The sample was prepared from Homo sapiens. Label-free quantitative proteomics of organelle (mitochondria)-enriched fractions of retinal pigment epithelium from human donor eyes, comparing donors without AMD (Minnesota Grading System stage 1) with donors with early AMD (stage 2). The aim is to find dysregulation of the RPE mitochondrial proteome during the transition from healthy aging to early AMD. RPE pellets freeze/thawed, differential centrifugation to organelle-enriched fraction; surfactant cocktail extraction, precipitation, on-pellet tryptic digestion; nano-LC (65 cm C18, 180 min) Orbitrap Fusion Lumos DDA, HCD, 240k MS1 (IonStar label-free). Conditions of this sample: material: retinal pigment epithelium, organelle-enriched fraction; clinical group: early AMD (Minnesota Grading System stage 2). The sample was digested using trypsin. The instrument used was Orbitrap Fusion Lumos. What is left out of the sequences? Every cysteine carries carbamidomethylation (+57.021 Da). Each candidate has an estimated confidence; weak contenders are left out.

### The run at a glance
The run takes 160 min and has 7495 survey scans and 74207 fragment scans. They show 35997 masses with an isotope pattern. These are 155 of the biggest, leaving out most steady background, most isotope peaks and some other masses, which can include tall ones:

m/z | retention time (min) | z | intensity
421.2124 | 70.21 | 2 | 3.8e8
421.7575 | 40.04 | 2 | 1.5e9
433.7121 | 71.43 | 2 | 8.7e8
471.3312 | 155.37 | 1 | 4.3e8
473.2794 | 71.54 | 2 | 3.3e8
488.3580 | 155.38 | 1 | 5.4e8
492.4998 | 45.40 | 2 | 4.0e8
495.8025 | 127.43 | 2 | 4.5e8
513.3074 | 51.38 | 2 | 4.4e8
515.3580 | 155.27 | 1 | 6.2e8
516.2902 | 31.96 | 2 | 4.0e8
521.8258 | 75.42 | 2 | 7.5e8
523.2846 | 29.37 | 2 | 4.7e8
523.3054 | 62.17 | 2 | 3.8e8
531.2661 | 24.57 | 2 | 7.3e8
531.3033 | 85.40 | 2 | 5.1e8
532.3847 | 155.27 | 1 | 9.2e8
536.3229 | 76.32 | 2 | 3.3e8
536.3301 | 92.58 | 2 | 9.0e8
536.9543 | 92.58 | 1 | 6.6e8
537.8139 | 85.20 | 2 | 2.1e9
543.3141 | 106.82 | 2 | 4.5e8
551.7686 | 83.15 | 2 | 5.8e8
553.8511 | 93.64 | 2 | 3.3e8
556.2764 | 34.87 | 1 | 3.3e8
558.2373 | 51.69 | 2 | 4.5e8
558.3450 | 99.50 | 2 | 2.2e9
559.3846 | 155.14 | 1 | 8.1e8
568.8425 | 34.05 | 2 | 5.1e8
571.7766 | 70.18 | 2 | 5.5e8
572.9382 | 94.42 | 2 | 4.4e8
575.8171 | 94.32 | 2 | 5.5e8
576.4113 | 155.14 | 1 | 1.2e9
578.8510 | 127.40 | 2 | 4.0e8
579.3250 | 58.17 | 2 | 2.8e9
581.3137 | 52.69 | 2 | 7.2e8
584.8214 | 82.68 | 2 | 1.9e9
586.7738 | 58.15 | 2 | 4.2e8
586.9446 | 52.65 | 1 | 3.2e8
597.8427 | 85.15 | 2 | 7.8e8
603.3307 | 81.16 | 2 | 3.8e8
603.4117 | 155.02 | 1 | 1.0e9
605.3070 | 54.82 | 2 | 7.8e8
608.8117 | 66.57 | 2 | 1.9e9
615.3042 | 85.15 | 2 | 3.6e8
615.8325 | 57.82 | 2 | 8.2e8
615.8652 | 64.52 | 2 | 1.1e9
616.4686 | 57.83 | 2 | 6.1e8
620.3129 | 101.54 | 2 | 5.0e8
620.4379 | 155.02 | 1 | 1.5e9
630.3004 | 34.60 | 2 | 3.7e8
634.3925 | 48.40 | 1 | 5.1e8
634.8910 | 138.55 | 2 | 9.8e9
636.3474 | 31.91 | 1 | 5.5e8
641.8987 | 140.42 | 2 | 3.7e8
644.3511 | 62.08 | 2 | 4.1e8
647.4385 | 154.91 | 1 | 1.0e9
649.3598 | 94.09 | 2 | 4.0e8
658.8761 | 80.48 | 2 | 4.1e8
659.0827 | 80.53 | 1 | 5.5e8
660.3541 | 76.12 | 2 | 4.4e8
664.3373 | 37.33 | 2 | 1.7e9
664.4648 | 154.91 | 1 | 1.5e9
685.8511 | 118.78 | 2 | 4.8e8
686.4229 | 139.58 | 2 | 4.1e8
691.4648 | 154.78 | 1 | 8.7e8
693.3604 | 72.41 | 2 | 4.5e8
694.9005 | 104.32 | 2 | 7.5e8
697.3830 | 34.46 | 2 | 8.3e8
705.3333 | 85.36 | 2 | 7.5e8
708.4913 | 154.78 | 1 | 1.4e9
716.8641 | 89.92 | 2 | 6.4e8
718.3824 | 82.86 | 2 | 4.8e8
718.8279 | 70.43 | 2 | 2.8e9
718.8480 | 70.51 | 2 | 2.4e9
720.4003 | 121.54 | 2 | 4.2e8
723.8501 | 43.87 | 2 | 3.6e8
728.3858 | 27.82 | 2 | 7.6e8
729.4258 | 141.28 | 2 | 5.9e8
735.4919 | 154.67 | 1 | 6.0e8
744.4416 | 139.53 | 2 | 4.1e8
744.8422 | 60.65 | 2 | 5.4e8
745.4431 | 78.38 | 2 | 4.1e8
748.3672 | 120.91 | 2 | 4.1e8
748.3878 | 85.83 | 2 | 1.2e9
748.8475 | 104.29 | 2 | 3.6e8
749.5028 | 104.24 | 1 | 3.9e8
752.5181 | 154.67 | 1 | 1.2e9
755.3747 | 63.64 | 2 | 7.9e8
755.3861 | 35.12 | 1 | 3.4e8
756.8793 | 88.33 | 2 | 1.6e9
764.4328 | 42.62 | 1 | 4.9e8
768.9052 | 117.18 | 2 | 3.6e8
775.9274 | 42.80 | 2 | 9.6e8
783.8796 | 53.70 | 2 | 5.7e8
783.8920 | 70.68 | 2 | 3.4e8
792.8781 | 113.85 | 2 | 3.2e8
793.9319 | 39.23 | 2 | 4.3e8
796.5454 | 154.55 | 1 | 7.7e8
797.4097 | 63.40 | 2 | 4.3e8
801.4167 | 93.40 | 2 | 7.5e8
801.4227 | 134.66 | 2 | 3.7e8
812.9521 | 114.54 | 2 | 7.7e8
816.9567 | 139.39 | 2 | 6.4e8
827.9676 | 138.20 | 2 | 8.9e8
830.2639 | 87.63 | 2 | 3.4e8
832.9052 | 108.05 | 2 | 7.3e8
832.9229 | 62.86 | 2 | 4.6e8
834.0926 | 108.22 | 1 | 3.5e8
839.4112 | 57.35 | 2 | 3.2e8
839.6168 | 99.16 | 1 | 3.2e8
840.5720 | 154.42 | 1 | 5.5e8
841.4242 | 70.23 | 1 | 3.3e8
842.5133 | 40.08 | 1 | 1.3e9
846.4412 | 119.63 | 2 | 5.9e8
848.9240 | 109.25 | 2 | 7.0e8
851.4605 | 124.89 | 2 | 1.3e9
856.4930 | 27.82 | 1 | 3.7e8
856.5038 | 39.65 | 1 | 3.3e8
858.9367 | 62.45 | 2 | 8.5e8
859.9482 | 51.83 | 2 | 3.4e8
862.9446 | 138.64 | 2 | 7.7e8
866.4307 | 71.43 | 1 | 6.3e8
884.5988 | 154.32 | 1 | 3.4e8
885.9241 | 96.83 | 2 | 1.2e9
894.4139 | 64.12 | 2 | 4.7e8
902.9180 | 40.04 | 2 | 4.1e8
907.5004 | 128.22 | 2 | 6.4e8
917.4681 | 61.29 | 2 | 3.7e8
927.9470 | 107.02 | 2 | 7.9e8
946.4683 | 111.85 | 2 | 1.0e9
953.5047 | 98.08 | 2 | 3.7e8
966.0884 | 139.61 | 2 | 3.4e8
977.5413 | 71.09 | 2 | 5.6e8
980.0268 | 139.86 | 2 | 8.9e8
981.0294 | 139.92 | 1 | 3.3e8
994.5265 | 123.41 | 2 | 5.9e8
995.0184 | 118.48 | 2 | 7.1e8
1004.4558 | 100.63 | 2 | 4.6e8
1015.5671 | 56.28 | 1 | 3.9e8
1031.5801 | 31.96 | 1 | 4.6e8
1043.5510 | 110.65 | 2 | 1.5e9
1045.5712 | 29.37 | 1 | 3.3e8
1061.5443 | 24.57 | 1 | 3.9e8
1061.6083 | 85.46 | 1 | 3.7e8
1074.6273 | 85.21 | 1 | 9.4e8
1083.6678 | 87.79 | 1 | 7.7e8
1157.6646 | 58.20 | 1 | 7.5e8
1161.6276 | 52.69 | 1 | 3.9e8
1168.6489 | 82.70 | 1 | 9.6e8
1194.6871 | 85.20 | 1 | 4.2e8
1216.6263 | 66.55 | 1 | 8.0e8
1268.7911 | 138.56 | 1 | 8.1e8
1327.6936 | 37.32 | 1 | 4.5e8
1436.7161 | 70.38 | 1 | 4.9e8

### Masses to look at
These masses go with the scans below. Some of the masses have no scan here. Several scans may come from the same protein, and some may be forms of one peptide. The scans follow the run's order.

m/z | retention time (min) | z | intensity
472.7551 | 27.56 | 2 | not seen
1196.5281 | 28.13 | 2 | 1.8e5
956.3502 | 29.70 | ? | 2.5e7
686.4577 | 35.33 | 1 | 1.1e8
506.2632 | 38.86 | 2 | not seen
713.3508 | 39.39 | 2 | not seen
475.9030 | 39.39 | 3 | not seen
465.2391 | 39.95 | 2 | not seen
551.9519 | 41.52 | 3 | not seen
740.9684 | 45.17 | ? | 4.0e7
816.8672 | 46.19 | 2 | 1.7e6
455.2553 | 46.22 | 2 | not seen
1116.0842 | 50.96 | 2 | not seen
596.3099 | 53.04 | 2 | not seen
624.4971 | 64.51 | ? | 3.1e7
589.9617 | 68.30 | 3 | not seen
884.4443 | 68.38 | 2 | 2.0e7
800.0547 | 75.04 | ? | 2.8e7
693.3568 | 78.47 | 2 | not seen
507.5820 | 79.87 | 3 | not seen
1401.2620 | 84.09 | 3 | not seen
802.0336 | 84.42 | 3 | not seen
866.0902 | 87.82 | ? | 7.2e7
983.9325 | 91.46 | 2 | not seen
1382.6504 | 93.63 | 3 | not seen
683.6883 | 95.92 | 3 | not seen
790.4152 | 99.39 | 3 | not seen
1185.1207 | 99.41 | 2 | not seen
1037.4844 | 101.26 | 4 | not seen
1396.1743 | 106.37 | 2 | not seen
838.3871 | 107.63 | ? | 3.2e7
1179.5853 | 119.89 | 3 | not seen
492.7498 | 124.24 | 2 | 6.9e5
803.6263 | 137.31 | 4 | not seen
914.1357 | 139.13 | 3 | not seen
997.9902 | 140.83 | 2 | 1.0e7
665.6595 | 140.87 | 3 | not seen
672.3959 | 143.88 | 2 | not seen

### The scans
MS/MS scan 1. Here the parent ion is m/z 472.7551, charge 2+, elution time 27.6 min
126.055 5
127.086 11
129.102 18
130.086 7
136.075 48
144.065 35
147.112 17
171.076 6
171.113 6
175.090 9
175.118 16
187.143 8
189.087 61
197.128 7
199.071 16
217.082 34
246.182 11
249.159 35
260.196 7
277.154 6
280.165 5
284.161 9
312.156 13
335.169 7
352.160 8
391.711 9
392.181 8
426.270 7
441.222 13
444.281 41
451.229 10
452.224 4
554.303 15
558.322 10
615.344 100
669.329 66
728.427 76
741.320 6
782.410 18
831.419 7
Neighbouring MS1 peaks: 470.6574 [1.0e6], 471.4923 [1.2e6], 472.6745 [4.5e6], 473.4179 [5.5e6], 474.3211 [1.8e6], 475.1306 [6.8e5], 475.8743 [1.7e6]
Fragment annotation:
y1+ 147.112
y2+ 246.182
y4+ 444.281
y5+ 558.322
y6+ 615.344
y7+ 728.427
b2+ 217.082
y1-H2O+ 129.102
y1-NH3+ 130.086
y4-H2O+ 426.270
b2-H2O+ 199.071
b3-H2O+ 312.156
a2+ 189.087
LG internal 171.113
Proposed peptide: DTLGNPTVK - 0.99
From: Retinal-specific phospholipid-transporting ATPase ABCA4 (ABCA4, P78363)
Probably co-isolated: YLDIHER (2+, m/z 473.24): y1+ 175.118, b2+ 277.154, b3+ 392.181, y3+ 441.222, y4+ 554.303, y5+ 669.329, y6+ 782.410

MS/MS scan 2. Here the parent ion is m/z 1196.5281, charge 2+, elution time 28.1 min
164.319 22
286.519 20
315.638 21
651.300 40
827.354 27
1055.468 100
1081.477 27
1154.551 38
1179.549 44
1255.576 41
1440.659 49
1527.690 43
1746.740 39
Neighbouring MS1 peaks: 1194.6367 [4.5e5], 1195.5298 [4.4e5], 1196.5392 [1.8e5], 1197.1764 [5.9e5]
Fragment annotation:
y6+ 651.300
y10+ 1055.468
y11+ 1154.551
y12+ 1255.576
y14+ 1440.659
y15+ 1527.690
Proposed peptide: SSLSGQSSMSGQTVSTTDSSTSNR - 0.90
From: SAM and SH3 domain-containing protein 1 (SASH1, O94885)

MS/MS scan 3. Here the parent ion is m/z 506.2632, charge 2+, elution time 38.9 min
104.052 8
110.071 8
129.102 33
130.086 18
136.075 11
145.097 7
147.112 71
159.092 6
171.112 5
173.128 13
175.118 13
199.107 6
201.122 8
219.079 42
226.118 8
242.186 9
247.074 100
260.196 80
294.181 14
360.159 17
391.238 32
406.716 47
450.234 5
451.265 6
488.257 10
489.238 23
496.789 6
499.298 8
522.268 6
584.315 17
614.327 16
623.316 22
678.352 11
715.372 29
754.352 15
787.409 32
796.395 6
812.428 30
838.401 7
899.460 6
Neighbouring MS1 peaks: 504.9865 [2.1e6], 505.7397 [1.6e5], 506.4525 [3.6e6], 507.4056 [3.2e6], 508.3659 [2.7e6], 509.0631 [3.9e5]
Fragment annotation: none made
Proposed peptide: unidentified
Seems to contain ions of: LSPTDNLPR (2+, m/z 506.77): y1+ 175.118, b2+ 201.122, y4+ 499.298, y5+ 614.327, y6+ 715.372, y7+ 812.428, y8+ 899.460

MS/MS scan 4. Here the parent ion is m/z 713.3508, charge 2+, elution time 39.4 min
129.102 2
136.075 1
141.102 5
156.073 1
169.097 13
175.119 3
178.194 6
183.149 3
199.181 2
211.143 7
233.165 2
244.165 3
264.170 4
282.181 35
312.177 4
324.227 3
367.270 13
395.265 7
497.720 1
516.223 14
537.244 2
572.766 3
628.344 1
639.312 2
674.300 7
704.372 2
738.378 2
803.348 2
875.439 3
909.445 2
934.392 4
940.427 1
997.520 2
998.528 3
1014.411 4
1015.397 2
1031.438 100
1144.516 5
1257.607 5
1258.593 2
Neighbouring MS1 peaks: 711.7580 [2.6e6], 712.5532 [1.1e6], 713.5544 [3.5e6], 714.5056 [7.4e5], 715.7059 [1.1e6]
Fragment annotation:
y1+ 175.119
y4+ 537.244
y5+ 674.300
y6+ 803.348
y7+ 934.392
y8+ 1031.438
y8++ 516.223
y9+ 1144.516
y9++ 572.766
y10+ 1257.607
b2+ 169.097
b3+ 282.181
b4+ 395.265
y8-NH3+ 1014.411
b3-H2O+ 264.170
a2+ 141.102
a4+ 367.270
PL-CO internal 183.149
PL internal 211.143
PLI internal 324.227
Proposed peptide: APLIPMEHCTTR - 0.99
From: SPARC (SPARC, P09486)

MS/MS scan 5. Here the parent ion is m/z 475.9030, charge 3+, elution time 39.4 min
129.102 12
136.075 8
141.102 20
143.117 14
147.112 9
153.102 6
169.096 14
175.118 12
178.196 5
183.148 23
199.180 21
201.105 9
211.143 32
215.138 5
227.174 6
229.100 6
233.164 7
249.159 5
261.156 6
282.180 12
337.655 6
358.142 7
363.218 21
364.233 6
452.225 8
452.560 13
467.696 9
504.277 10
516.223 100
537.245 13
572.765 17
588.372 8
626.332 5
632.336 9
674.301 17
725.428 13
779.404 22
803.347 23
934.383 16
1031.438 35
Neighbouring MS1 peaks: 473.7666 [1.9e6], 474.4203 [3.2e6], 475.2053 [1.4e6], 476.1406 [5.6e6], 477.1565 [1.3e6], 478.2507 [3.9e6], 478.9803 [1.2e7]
The same neutral mass as scan 4, in a different charge state and at about the same time. Recurring here: scan 4's y1+, y4+, y5+, y6+, y7+, y8+, y8++ and y9++.
Fragment annotation:
y1+ 175.118
y4+ 537.245
y5+ 674.301
y5++ 337.655
y6+ 803.347
y7+ 934.383
y7++ 467.696
y8+ 1031.438
y8++ 516.223
y9++ 572.765
y11+++ 452.225
b2+ 169.096
b3+ 282.180
a2+ 141.102
PL-CO internal 183.148
LI-CO internal 199.180
PM-CO internal 201.105
PL internal 211.143
LI internal 227.174
PM internal 229.100
PME internal 358.142
y11+++ isotope 452.560
Proposed peptide: APLIPMEHCTTR - 0.99
From: SPARC (SPARC, P09486)

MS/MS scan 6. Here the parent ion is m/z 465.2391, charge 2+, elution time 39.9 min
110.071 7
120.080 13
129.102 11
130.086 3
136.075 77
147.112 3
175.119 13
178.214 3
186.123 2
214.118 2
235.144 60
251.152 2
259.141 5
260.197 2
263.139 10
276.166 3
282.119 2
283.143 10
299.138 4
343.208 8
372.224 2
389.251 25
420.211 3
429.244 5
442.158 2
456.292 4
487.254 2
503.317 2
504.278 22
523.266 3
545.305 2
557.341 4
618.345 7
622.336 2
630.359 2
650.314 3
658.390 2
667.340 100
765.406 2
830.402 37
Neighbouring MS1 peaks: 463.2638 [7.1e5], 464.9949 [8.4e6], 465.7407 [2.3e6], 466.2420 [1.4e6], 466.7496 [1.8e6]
Fragment annotation:
y1+ 175.119
y2+ 276.166
y3+ 389.251
y4+ 504.278
y5+ 667.340
y6+ 830.402
b2+ 263.139
y2-NH3+ 259.141
y3-NH3+ 372.224
y4-NH3+ 487.254
y5-NH3+ 650.314
a2+ 235.144
YYD internal 442.158
immonium Y 136.075
Proposed peptide: VYYDLTR - 0.99
From: 2-oxoglutarate dehydrogenase complex component E1 (OGDH, Q02218)
Probably co-isolated: SGHLQVNTTLPAR (3+, m/z 465.26): b3+ 282.119, y3+ 343.208, y4+ 456.292, y5+ 557.341, y6+ 658.390

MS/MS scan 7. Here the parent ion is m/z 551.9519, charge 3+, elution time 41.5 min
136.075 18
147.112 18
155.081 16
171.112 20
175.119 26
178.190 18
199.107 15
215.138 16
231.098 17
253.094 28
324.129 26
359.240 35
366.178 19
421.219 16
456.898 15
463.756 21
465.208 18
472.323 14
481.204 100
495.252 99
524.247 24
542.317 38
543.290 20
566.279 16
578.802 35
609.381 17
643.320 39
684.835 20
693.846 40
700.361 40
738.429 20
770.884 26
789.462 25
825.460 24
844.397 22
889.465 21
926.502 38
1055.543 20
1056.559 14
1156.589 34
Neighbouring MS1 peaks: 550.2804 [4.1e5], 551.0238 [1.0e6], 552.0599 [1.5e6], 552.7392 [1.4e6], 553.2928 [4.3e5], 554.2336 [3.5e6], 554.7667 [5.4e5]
Fragment annotation:
y1+ 175.119
y3+ 359.240
y4+ 472.323
y5+ 609.381
y6+ 738.429
y7+ 825.460
y8+ 926.502
y8++ 463.756
y9+ 1055.543
y10+ 1156.589
y10++ 578.802
y11++ 643.320
y12++ 693.846
y13+++ 495.252
y14++ 770.884
b2+ 171.112
y12-H2O++ 684.835
Proposed peptide: LGPTETETSEHIAIR - 0.99
From: Synemin (SYNM, O15061)

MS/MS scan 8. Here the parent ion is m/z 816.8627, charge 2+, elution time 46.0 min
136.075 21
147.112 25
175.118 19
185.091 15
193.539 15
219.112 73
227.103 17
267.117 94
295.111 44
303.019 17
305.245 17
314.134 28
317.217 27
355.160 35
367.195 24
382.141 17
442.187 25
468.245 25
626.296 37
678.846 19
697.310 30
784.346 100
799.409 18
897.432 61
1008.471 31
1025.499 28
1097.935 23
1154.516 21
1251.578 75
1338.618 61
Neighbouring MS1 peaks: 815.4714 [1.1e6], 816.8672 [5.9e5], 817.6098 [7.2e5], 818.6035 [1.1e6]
Fragment annotation:
y1+ 147.112
y3+ 367.195
y6+ 697.310
y7+ 784.346
y8+ 897.432
y9+ 1025.499
y10+ 1154.516
y11+ 1251.578
y11++ 626.296
y12+ 1338.618
b2+ 295.111
b3+ 382.141
y9-NH3+ 1008.471
a2+ 267.117
SP internal 185.091
PE internal 227.103
SPE internal 314.134
PEQ internal 355.160
PEQI internal 468.245
immonium Y 136.075
Proposed peptide: YMSPEQISSQDYGK - 0.99
From: Interferon-induced, double-stranded RNA-activated protein kinase (EIF2AK2, P19525)

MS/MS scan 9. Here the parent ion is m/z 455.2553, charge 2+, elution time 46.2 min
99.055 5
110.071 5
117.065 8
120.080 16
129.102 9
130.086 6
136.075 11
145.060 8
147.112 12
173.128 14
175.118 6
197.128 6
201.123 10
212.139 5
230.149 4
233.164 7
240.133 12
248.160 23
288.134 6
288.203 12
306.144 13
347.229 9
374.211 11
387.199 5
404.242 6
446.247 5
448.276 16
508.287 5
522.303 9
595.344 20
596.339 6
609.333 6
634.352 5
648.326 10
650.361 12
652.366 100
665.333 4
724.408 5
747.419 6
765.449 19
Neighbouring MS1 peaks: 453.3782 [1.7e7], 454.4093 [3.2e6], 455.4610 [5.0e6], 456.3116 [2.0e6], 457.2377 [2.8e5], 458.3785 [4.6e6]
Fragment annotation:
y1+ 147.112
y2+ 248.160
y3+ 347.229
y4+ 448.276
y5+ 595.344
y6+ 652.366
y7+ 765.449
b2+ 145.060
y1-H2O+ 129.102
y1-NH3+ 130.086
y6-H2O+ 634.352
b3-H2O+ 240.133
a2+ 117.065
a3+ 230.149
precursor-H2O++ 446.247
SL-CO internal 173.128
SL internal 201.123
GFT-H2O internal 288.134
GFT internal 306.144
immonium F 120.080
Proposed peptide: GSLGFTVTK - 0.99
From: Tyrosine-protein phosphatase non-receptor type 13 (PTPN13, Q12923)

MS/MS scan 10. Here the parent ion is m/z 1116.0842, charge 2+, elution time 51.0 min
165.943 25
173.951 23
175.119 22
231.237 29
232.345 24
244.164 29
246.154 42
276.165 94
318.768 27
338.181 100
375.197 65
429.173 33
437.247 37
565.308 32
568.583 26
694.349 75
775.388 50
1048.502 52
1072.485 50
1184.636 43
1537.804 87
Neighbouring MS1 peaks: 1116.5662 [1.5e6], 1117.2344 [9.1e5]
Fragment annotation:
y2+ 244.164
y14+ 1537.804
b3+ 338.181
b4+ 437.247
b5+ 565.308
b6+ 694.349
b9+ 1048.502
Proposed peptide: SIHVQEPQEPSLQDASLKPK - 0.90
From: Bridge-like lipid transfer protein family member 1 (BLTP1, Q2LD37)

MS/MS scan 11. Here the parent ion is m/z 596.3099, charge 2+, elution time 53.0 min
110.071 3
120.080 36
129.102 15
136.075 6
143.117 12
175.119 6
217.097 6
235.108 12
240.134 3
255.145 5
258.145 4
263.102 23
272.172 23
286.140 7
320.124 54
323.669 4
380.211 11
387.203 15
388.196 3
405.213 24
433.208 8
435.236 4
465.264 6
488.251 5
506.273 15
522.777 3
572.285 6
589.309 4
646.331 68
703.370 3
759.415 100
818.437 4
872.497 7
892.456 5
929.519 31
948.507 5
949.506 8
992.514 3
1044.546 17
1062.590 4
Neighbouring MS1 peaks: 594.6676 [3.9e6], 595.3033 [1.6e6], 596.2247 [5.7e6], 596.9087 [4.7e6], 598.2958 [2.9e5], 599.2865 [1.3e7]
Fragment annotation: none made
Proposed peptide: none found

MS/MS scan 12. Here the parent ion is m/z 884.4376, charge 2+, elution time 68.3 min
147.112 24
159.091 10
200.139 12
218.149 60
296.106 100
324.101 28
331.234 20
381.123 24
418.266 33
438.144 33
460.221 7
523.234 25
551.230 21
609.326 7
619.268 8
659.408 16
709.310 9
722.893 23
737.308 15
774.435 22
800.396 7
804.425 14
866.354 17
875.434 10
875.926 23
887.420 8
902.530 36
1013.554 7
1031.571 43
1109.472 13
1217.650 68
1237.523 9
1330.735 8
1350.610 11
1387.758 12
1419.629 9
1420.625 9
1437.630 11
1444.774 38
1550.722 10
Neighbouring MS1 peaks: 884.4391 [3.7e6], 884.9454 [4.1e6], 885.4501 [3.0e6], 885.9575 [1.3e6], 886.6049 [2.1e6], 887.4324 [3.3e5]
Fragment annotation:
y1+ 147.112
y2+ 218.149
y3+ 331.234
y4+ 418.266
y6+ 659.408
y7+ 774.435
y8+ 902.530
y9+ 1031.571
y10+ 1217.650
y10++ 609.326
y11+ 1330.735
y12+ 1387.758
y13+ 1444.774
y13++ 722.893
y14++ 804.425
b2+ 324.101
b3+ 381.123
b4+ 438.144
b5+ 551.230
b6+ 737.308
b7+ 866.354
b9+ 1109.472
b10+ 1237.523
b10++ 619.268
b11+ 1350.610
b13+ 1550.722
y2-H2O+ 200.139
y9-H2O+ 1013.554
b12-H2O+ 1419.629
b12-NH3+ 1420.625
a2+ 296.106
a5+ 523.234
a6+ 709.310
precursor-H2O++ 875.434
precursor-NH3++ 875.926
immonium W 159.091
Proposed peptide: CYGGLWEKDQLSIAK - 0.99
From: Inositol polyphosphate 5-phosphatase K (INPP5K, Q9BT40)

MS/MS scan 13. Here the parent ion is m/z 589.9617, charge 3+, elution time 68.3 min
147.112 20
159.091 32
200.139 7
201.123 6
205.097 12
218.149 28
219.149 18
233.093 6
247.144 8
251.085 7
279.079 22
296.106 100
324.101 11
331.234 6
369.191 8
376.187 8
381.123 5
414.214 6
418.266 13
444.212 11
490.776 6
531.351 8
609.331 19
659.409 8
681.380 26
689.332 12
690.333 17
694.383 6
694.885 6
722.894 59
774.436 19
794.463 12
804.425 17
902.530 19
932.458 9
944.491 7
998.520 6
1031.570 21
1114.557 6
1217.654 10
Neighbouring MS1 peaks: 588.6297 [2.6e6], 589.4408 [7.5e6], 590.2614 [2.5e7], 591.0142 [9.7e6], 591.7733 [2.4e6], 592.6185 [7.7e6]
The same neutral mass as scan 12, in a different charge state and at about the same time. Recurring here: that scan's y6+, y7+, y8+, y9+, y10+, y10++, y13++ and y14++.
Fragment annotation:
y1+ 147.112
y2+ 218.149
y3+ 331.234
y4+ 418.266
y5+ 531.351
y6+ 659.409
y7+ 774.436
y8+ 902.530
y9+ 1031.570
y10+ 1217.654
y10++ 609.331
y12++ 694.383
y13++ 722.894
y14++ 804.425
b2+ 324.101
b3+ 381.123
y2-H2O+ 200.139
y2-NH3+ 201.123
a2+ 296.106
GGLW internal 414.214
DQLS internal 444.212
immonium W 159.091
y12++ isotope 694.885
Proposed peptide: CYGGLWEKDQLSIAK - 0.99
From: Inositol polyphosphate 5-phosphatase K (INPP5K, Q9BT40)

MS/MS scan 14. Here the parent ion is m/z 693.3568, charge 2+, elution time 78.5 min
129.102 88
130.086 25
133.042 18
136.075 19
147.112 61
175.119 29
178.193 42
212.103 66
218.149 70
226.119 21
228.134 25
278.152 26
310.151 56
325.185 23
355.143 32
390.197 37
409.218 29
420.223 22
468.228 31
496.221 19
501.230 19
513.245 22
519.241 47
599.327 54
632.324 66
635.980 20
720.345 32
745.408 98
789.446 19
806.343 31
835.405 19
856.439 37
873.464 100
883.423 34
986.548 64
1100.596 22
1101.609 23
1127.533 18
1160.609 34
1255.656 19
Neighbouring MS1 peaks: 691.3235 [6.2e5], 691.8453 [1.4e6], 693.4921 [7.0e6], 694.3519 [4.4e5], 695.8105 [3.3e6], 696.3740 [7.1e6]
Fragment annotation:
y1+ 147.112
y2+ 218.149
y4+ 390.197
y5+ 519.241
y6+ 632.324
y7+ 745.408
y8+ 873.464
y9+ 986.548
y10+ 1100.596
y11++ 599.327
b5+ 513.245
y1-H2O+ 129.102
y1-NH3+ 130.086
y5-H2O+ 501.230
y8-NH3+ 856.439
b5-NH3+ 496.221
PN internal 212.103
NL internal 228.134
PNL internal 325.185
Proposed peptide: MGPNLQLIEGDAK - 0.99
From: Conserved oligomeric Golgi complex subunit 4 (COG4, Q9H9E3)

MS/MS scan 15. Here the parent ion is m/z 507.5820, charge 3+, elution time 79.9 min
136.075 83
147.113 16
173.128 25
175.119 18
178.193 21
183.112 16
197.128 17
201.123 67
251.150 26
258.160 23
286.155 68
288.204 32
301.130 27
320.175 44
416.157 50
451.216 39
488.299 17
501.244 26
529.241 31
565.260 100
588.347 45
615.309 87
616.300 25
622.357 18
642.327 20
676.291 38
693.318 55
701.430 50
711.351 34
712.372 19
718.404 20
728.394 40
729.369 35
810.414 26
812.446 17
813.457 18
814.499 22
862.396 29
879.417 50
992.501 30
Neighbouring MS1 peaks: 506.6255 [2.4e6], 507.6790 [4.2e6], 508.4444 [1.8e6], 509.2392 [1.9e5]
Fragment annotation:
y2+ 320.175
y3+ 451.216
y4+ 565.260
y5+ 693.318
y7+ 879.417
y8+ 992.501
b4+ 529.241
b5+ 642.327
y5-NH3+ 676.291
y7-NH3+ 862.396
b6-H2O+ 711.351
b7-H2O+ 810.414
a2+ 201.123
a4+ 501.244
HI internal 251.150
YH internal 301.130
DYH internal 416.157
immonium Y 136.075
Proposed peptide: LDYHISVQNMMR(+14.02) - 0.70
From: ATP synthase peripheral stalk subunit b, mitochondrial (ATP5PB, P24539), if the peptide is right

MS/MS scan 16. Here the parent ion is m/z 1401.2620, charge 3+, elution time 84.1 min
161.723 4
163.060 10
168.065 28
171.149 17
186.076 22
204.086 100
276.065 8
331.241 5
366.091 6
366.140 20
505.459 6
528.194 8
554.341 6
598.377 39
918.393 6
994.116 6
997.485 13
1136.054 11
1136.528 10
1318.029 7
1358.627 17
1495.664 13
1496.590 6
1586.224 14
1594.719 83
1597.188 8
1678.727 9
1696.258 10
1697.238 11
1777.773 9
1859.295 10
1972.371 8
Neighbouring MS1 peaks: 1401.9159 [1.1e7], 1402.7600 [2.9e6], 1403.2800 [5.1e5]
Fragment annotation: none made
Proposed peptide: unassigned

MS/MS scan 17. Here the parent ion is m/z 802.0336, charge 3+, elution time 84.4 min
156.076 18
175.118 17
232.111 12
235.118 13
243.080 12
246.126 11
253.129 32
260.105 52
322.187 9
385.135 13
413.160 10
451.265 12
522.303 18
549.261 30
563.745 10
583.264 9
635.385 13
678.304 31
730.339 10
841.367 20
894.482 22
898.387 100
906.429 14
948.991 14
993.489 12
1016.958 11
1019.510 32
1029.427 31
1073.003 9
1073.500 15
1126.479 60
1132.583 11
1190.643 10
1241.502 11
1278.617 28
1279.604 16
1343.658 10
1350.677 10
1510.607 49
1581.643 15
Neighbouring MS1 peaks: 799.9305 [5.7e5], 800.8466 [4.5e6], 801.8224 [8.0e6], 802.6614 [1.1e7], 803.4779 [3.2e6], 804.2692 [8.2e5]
Fragment annotation:
y1+ 175.118
y5+ 549.261
y6+ 678.304
y7+ 841.367
y8+ 898.387
y9+ 1029.427
y10+ 1126.479
y10++ 563.745
y11+ 1241.502
y14+ 1510.607
y15+ 1581.643
y20++ 1073.003
b2+ 260.105
b8+ 894.482
b12+ 1278.617
a2+ 232.111
LHA internal 322.187
PGDD internal 385.135
SILH internal 451.265
y20++ isotope 1073.500
Proposed peptide: VCISILHAPGDDPMGYESSAER - 0.99
From: Ubiquitin-conjugating enzyme E2 G2 (UBE2G2, P60604)

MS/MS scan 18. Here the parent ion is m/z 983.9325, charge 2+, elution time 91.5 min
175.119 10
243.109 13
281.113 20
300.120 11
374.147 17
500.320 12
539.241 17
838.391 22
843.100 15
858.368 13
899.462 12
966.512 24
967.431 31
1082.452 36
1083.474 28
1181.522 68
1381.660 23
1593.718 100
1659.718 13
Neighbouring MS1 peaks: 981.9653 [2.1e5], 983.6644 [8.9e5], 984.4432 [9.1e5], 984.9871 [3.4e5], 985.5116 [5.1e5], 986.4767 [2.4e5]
Fragment annotation:
y1+ 175.119
y4+ 539.241
y7+ 838.391
y8+ 967.431
y9+ 1082.452
y10+ 1181.522
y12+ 1381.660
y14+ 1593.718
b3+ 374.147
NQ internal 243.109
PDS internal 300.120
Proposed peptide: MNQPDSIVDEGELCFGR - 0.99
From: Rab11 family-interacting protein 2 (RAB11FIP2, Q7L804)

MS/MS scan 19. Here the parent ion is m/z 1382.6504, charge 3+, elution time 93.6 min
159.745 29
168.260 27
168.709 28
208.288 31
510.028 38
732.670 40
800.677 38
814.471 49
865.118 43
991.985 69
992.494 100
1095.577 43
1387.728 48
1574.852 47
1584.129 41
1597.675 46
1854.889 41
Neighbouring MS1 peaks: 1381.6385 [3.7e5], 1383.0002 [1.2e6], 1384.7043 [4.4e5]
Fragment annotation:
y8+ 814.471
y11+ 1095.577
y17+ 1854.889
y18++ 991.985
y18++ isotope 992.494
Proposed peptide: TESASLSQSQVNGFFASHLGDQTWQESQHGSPSPSVISK - 0.60
From: Tyrosine-protein phosphatase non-receptor type 13 (PTPN13, Q12923), if the peptide is right

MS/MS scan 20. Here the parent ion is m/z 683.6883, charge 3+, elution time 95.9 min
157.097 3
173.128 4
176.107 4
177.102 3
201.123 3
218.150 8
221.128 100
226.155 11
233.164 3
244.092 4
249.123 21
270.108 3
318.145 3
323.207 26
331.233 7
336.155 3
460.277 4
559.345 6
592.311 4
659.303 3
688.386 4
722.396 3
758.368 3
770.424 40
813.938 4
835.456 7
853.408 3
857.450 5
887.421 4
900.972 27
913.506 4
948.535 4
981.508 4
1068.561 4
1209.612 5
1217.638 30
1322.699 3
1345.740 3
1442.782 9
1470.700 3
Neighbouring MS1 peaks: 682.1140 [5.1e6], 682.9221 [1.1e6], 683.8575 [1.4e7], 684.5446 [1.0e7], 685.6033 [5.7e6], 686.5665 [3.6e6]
Fragment annotation:
y2+ 218.150
y3+ 331.233
y4+ 460.277
y5+ 559.345
y6+ 688.386
y7+ 835.456
y8+ 948.535
y11+ 1217.638
y12+ 1345.740
y13+ 1442.782
y14++ 770.424
y15++ 813.938
y16++ 857.450
y17++ 900.972
b2+ 249.123
b3+ 336.155
y2-NH3+ 201.123
b3-H2O+ 318.145
a2+ 221.128
PK internal 226.155
PGD internal 270.108
PPK internal 323.207
PPKPGD internal 592.311
PGDIFE internal 659.303
Proposed peptide: TFSSSPPKPGDIFEVELAK - 0.99
From: Tyrosine-protein phosphatase non-receptor type 13 (PTPN13, Q12923)

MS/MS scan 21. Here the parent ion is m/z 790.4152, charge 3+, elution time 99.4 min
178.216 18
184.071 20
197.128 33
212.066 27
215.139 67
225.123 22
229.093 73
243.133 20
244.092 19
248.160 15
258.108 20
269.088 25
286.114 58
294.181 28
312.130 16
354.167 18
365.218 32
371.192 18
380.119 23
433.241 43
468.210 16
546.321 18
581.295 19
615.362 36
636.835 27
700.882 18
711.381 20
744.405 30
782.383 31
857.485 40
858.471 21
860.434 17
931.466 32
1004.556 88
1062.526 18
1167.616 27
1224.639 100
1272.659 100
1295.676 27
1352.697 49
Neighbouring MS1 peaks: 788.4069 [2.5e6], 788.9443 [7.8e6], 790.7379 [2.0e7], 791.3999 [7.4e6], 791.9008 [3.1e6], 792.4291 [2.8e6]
Fragment annotation:
y2+ 248.160
y4+ 433.241
y5+ 546.321
y9+ 1062.526
y11+ 1272.659
y11++ 636.835
y12++ 700.882
b2+ 243.133
b2-H2O+ 225.123
b3-H2O+ 354.167
b4-H2O+ 468.210
b5-H2O+ 581.295
a2+ 215.139
LQE internal 371.192
Proposed peptide: ELENLQELKPLDQCLIGQTK - 0.90
From: Tyrosine-protein phosphatase non-receptor type 13 (PTPN13, Q12923)
Probably co-isolated: NNGAGYFLEHLAFK (2+, m/z 790.89): b2+ 229.093, b3+ 286.114, y2+ 294.181, y3+ 365.218, y5+ 615.362, y6+ 744.405, y7+ 857.485, y8+ 1004.556, y9+ 1167.616, y10+ 1224.639, y11+ 1295.676, y12+ 1352.697

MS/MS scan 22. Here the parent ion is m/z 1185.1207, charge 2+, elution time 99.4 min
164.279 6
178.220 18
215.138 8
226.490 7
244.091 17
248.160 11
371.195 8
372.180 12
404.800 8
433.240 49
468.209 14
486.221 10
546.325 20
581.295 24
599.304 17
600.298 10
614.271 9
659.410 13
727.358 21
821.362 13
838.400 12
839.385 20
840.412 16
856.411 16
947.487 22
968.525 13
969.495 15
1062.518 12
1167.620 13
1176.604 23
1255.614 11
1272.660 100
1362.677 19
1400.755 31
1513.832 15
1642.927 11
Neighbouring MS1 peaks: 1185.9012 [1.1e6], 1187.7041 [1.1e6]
Same neutral mass as scan 21, at another charge and at about the same time. Recurring here: that scan's y2+, y4+, y5+, y9+ and y11+.
Fragment annotation:
y2+ 248.160
y4+ 433.240
y5+ 546.325
y6+ 659.410
y8+ 947.487
y9+ 1062.518
y11+ 1272.660
y12+ 1400.755
y13+ 1513.832
b3+ 372.180
b4+ 486.221
b5+ 599.304
b6+ 727.358
b7+ 856.411
b8+ 969.495
y11-NH3+ 1255.614
b4-H2O+ 468.209
b5-H2O+ 581.295
b7-H2O+ 838.400
b7-NH3+ 839.385
a2+ 215.138
precursor-NH3++ 1176.604
EN internal 244.091
LQE internal 371.195
Proposed peptide: ELENLQELKPLDQCLIGQTK - 0.99
From: Tyrosine-protein phosphatase non-receptor type 13 (PTPN13, Q12923)

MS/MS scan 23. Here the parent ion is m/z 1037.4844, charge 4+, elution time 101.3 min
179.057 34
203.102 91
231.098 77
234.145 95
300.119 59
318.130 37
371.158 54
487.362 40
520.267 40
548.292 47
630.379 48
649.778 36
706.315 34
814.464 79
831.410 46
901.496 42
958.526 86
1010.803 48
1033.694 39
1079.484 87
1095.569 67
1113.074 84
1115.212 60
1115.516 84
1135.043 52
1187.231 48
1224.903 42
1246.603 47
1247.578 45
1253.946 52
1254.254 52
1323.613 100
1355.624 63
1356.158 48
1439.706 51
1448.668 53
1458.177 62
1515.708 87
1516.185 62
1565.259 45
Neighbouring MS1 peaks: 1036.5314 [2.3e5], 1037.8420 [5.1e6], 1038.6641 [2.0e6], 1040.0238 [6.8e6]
Fragment annotation:
y2+ 234.145
y6+ 630.379
y8+ 814.464
y9+ 901.496
y10+ 958.526
y11+ 1095.569
y11++ 548.292
y14+ 1439.706
y23++ 1246.603
y23+++ 831.410
y25++ 1355.624
y31+++ 1115.212
b2+ 231.098
b3+ 318.130
y27-H2O++ 1448.668
b3-H2O+ 300.119
b4-H2O+ 371.158
a2+ 203.102
Proposed peptide: TESASLSQSQVN(+0.98)GFFASHLGDQTWQESQHGSPSPSVISK - 0.65; else TESASLSQSQVNGFFASHLGDQ(+0.98)TWQESQHGSPSPSVISK - 0.10; else TESASLSQSQVNGFFASHLGDQTWQ(+0.98)ESQHGSPSPSVISK - 0.05
From: Tyrosine-protein phosphatase non-receptor type 13 (PTPN13, Q12923), if the peptide is right

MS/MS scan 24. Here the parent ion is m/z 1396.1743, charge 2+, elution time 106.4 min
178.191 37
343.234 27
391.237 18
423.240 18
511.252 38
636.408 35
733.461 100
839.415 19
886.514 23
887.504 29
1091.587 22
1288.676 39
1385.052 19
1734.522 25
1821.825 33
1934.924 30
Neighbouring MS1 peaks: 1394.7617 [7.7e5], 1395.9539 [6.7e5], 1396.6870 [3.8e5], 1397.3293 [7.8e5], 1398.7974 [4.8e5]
Fragment annotation:
y3+ 343.234
y6+ 636.408
y7+ 733.461
y12+ 1288.676
y17+ 1821.825
y18+ 1934.924
b5-NH3+ 511.252
PPPV internal 391.237
Proposed peptide: QSVNVESILGNSCDPEEEAPPPVPVK - 0.60
From: Phosphoprotein associated with glycosphingolipid-enriched microdomains 1 (PAG1, Q9NWQ8), if the peptide is right

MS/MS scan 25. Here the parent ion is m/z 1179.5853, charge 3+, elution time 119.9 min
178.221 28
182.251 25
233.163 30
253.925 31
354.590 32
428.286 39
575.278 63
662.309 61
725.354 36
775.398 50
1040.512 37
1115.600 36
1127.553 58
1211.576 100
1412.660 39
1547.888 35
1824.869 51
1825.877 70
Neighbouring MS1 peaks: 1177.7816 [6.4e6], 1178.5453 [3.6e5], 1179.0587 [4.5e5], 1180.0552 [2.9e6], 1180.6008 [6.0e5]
Fragment annotation:
y5+ 575.278
y6+ 662.309
y9+ 1040.512
y17+ 1824.869
y24++ 1211.576
b7+ 775.398
b10+ 1115.600
a2+ 233.163
y17+ isotope 1825.877
Proposed peptide: LFLGDQTINLPTSGPGTPDSIEGVSQHLSPESSR - 0.60
From: Bridge-like lipid transfer protein family member 1 (BLTP1, Q2LD37), if the peptide is right

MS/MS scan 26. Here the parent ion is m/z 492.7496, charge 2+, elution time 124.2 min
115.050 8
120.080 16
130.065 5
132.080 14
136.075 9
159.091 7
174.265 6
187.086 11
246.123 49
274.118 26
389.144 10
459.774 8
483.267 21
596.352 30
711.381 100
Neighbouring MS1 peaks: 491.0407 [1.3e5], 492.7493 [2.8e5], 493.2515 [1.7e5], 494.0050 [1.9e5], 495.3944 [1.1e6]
Fragment annotation:
y3+ 483.267
y4+ 596.352
y5+ 711.381
b2+ 274.118
b3+ 389.144
a2+ 246.123
immonium F 120.080
immonium W 159.091
Proposed peptide: SWDIFFR(+14.02) - 0.85
From: 2-oxoglutarate dehydrogenase complex component E1 (OGDH, Q02218)

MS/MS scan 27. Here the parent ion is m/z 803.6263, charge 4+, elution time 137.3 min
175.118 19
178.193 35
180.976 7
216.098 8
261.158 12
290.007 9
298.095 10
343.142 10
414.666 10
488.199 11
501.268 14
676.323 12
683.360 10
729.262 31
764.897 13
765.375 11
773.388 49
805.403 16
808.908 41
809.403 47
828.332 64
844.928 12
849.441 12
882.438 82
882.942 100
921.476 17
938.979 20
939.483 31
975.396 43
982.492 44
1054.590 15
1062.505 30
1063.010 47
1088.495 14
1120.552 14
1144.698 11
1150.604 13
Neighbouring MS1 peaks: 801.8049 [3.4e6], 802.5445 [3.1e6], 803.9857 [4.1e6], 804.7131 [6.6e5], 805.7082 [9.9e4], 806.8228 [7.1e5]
Fragment annotation:
y1+ 175.118
y6+ 805.403
y12++ 773.388
y13++ 808.908
y14++ 882.438
y15++ 938.979
y16++ 982.492
y17++ 1062.505
b2+ 298.095
b6+ 729.262
b7+ 828.332
b7++ 414.666
b8+ 975.396
b8++ 488.199
b9+ 1088.495
FL internal 261.158
y13++ isotope 809.403
y14++ isotope 882.942
y15++ isotope 939.483
y17++ isotope 1063.010
Proposed peptide: CHSDTQVFLCSLFAPVCLDRPIYPCR - 0.90
From: Secreted frizzled-related protein 5 (SFRP5, Q5T4F7)

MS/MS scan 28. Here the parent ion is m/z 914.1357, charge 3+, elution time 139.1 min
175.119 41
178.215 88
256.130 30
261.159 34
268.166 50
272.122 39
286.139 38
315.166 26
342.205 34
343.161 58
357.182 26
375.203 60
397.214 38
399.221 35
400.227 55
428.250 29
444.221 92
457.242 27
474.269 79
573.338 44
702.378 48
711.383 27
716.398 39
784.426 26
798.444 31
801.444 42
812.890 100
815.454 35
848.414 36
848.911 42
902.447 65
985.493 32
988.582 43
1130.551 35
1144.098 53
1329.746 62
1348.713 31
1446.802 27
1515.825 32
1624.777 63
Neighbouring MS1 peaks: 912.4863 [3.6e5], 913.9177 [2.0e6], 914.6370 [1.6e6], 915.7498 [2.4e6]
Fragment annotation:
y1+ 175.119
y4+ 444.221
y8+ 902.447
y10+ 1130.551
y16+ 1624.777
y16++ 812.890
y17++ 848.414
b3+ 342.205
b4+ 399.221
VAP internal 268.166
DLG internal 286.139
y17++ isotope 848.911
Proposed peptide: LDLGIFISSVAPGGPADLDGCLKPGDR - 0.90
From: Tyrosine-protein phosphatase non-receptor type 13 (PTPN13, Q12923)

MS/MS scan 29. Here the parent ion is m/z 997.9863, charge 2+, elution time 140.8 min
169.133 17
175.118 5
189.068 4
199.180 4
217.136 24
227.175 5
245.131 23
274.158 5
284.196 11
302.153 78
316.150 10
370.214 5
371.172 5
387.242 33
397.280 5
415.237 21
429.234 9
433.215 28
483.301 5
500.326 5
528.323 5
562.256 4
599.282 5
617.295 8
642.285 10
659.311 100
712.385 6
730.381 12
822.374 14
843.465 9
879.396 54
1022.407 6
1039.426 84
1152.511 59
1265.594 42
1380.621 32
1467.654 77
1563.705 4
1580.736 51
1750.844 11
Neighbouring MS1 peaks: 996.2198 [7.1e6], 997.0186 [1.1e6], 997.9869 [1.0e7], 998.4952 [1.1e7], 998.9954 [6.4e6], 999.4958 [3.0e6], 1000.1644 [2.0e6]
Fragment annotation:
y1+ 175.118
y5+ 433.215
y6+ 562.256
y7+ 659.311
y8+ 822.374
y9+ 879.396
y10+ 1039.426
y11+ 1152.511
y12+ 1265.594
y13+ 1380.621
y14+ 1467.654
y15+ 1580.736
y17+ 1750.844
b2+ 245.131
b3+ 302.153
b4+ 415.237
b5+ 528.323
b7+ 730.381
b8+ 843.465
y7-NH3+ 642.285
y10-NH3+ 1022.407
y15-NH3+ 1563.705
a2+ 217.136
a3+ 274.158
a4+ 387.242
a5+ 500.326
MG internal 189.068
IL-CO internal 199.180
IL internal 227.175
GIL internal 284.196
LSD internal 316.150
ILSD internal 429.234
Proposed peptide: LMGILSDLLCGYPEGGGSR - 0.99
From: Retinal-specific phospholipid-transporting ATPase ABCA4 (ABCA4, P78363)

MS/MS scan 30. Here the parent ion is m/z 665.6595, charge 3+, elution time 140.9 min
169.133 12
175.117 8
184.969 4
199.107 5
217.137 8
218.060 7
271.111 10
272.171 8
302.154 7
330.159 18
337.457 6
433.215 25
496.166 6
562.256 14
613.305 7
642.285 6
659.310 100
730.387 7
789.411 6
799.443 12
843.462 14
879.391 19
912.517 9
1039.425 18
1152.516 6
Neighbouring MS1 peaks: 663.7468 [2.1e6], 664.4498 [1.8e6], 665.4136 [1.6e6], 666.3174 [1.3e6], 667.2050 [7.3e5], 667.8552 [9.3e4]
Same neutral mass as scan 29, at another charge and at about the same time. Shared peaks include that scan's b8+, y1+, y5+, y6+, y7+, y9+, y10+ and y11+.
Fragment annotation:
y1+ 175.117
y5+ 433.215
y6+ 562.256
y7+ 659.310
y7++ 330.159
y9+ 879.391
y10+ 1039.425
y11+ 1152.516
b3+ 302.154
b7+ 730.387
b8+ 843.462
y7-NH3+ 642.285
a2+ 217.137
CG internal 218.060
Proposed peptide: LMGILSDLLCGYPEGGGSR - 0.99
From: Retinal-specific phospholipid-transporting ATPase ABCA4 (ABCA4, P78363)

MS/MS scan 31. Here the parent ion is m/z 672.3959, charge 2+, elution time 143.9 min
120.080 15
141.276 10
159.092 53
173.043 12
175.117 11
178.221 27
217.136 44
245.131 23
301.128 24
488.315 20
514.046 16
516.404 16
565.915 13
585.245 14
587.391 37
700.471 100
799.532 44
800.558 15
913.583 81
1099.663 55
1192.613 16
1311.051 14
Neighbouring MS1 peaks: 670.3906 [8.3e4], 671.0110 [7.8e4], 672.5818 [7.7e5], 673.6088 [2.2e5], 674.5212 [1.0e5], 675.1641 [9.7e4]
Fragment annotation:
y1+ 175.117
y4+ 488.315
y5+ 587.391
y6+ 700.471
y7+ 799.532
y8+ 913.583
y9+ 1099.663
b2+ 245.131
a2+ 217.136
WN internal 301.128
immonium W 159.092
Proposed peptide: MLWNVIVSIIR - 0.99
From: Retinal-specific phospholipid-transporting ATPase ABCA4 (ABCA4, P78363)

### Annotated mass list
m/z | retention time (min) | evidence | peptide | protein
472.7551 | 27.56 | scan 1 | DTLGNPTVK | ABCA4
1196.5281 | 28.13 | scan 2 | SSLSGQSSMSGQTVSTTDSSTSNR | SASH1
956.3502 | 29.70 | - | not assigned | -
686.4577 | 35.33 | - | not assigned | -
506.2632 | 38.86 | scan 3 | not assigned | -
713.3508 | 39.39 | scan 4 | APLIPMEHCTTR | SPARC
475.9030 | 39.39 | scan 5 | APLIPMEHCTTR | SPARC
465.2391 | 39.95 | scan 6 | VYYDLTR | OGDH
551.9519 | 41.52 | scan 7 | LGPTETETSEHIAIR | SYNM
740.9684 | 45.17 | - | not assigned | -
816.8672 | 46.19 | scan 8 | YMSPEQISSQDYGK | EIF2AK2
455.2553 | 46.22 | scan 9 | GSLGFTVTK | PTPN13
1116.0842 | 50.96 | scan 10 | SIHVQEPQEPSLQDASLKPK | BLTP1
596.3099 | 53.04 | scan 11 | not assigned | -
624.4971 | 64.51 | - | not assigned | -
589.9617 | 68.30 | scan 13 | CYGGLWEKDQLSIAK | INPP5K
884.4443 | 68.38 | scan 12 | CYGGLWEKDQLSIAK | INPP5K
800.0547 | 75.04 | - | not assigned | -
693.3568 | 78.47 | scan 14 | MGPNLQLIEGDAK | COG4
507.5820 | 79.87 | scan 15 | LDYHISVQNMMR(+14.02) (uncertain) | ATP5PB, if the peptide is right
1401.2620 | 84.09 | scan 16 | not assigned | -
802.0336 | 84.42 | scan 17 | VCISILHAPGDDPMGYESSAER | UBE2G2
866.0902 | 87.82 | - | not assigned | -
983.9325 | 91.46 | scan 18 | MNQPDSIVDEGELCFGR | RAB11FIP2
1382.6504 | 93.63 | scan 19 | TESASLSQSQVNGFFASHLGDQTWQESQHGSPSPSVISK (uncertain) | PTPN13, if the peptide is right
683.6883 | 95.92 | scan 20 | TFSSSPPKPGDIFEVELAK | PTPN13
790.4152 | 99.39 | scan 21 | ELENLQELKPLDQCLIGQTK | PTPN13
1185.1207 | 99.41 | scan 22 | ELENLQELKPLDQCLIGQTK | PTPN13
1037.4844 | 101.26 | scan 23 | TESASLSQSQVN(+0.98)GFFASHLGDQTWQESQHGSPSPSVISK (uncertain) | PTPN13, if the peptide is right
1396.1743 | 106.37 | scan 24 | QSVNVESILGNSCDPEEEAPPPVPVK (uncertain) | PAG1, if the peptide is right
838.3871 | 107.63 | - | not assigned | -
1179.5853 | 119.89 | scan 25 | LFLGDQTINLPTSGPGTPDSIEGVSQHLSPESSR (uncertain) | BLTP1, if the peptide is right
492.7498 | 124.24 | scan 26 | SWDIFFR(+14.02) | OGDH
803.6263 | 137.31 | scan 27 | CHSDTQVFLCSLFAPVCLDRPIYPCR | SFRP5
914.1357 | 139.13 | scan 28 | LDLGIFISSVAPGGPADLDGCLKPGDR | PTPN13
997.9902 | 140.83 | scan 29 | LMGILSDLLCGYPEGGGSR | ABCA4
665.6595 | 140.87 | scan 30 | LMGILSDLLCGYPEGGGSR | ABCA4
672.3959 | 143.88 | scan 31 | MLWNVIVSIIR | ABCA4

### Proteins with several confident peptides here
- Scans 1, 29, 30 and 31: 3 peptides of Retinal-specific phospholipid-transporting ATPase ABCA4 (ABCA4, P78363). These scans cover residues 315-333, 453-461 and 2108-2118 of its 2273 residues.
- Scans 6 and 26: 2 peptides of 2-oxoglutarate dehydrogenase complex component E1 (OGDH, Q02218). These scans cover residues 75-81 and 908-914 of its 1023 residues.
- Scans 9, 20, 21, 22 and 28: 4 peptides of Tyrosine-protein phosphatase non-receptor type 13 (PTPN13, Q12923). These scans cover residues 1117-1143, 1355-1373, 1797-1805 and 2216-2235 of its 2485 residues. Scans 19 and 23 may belong here too.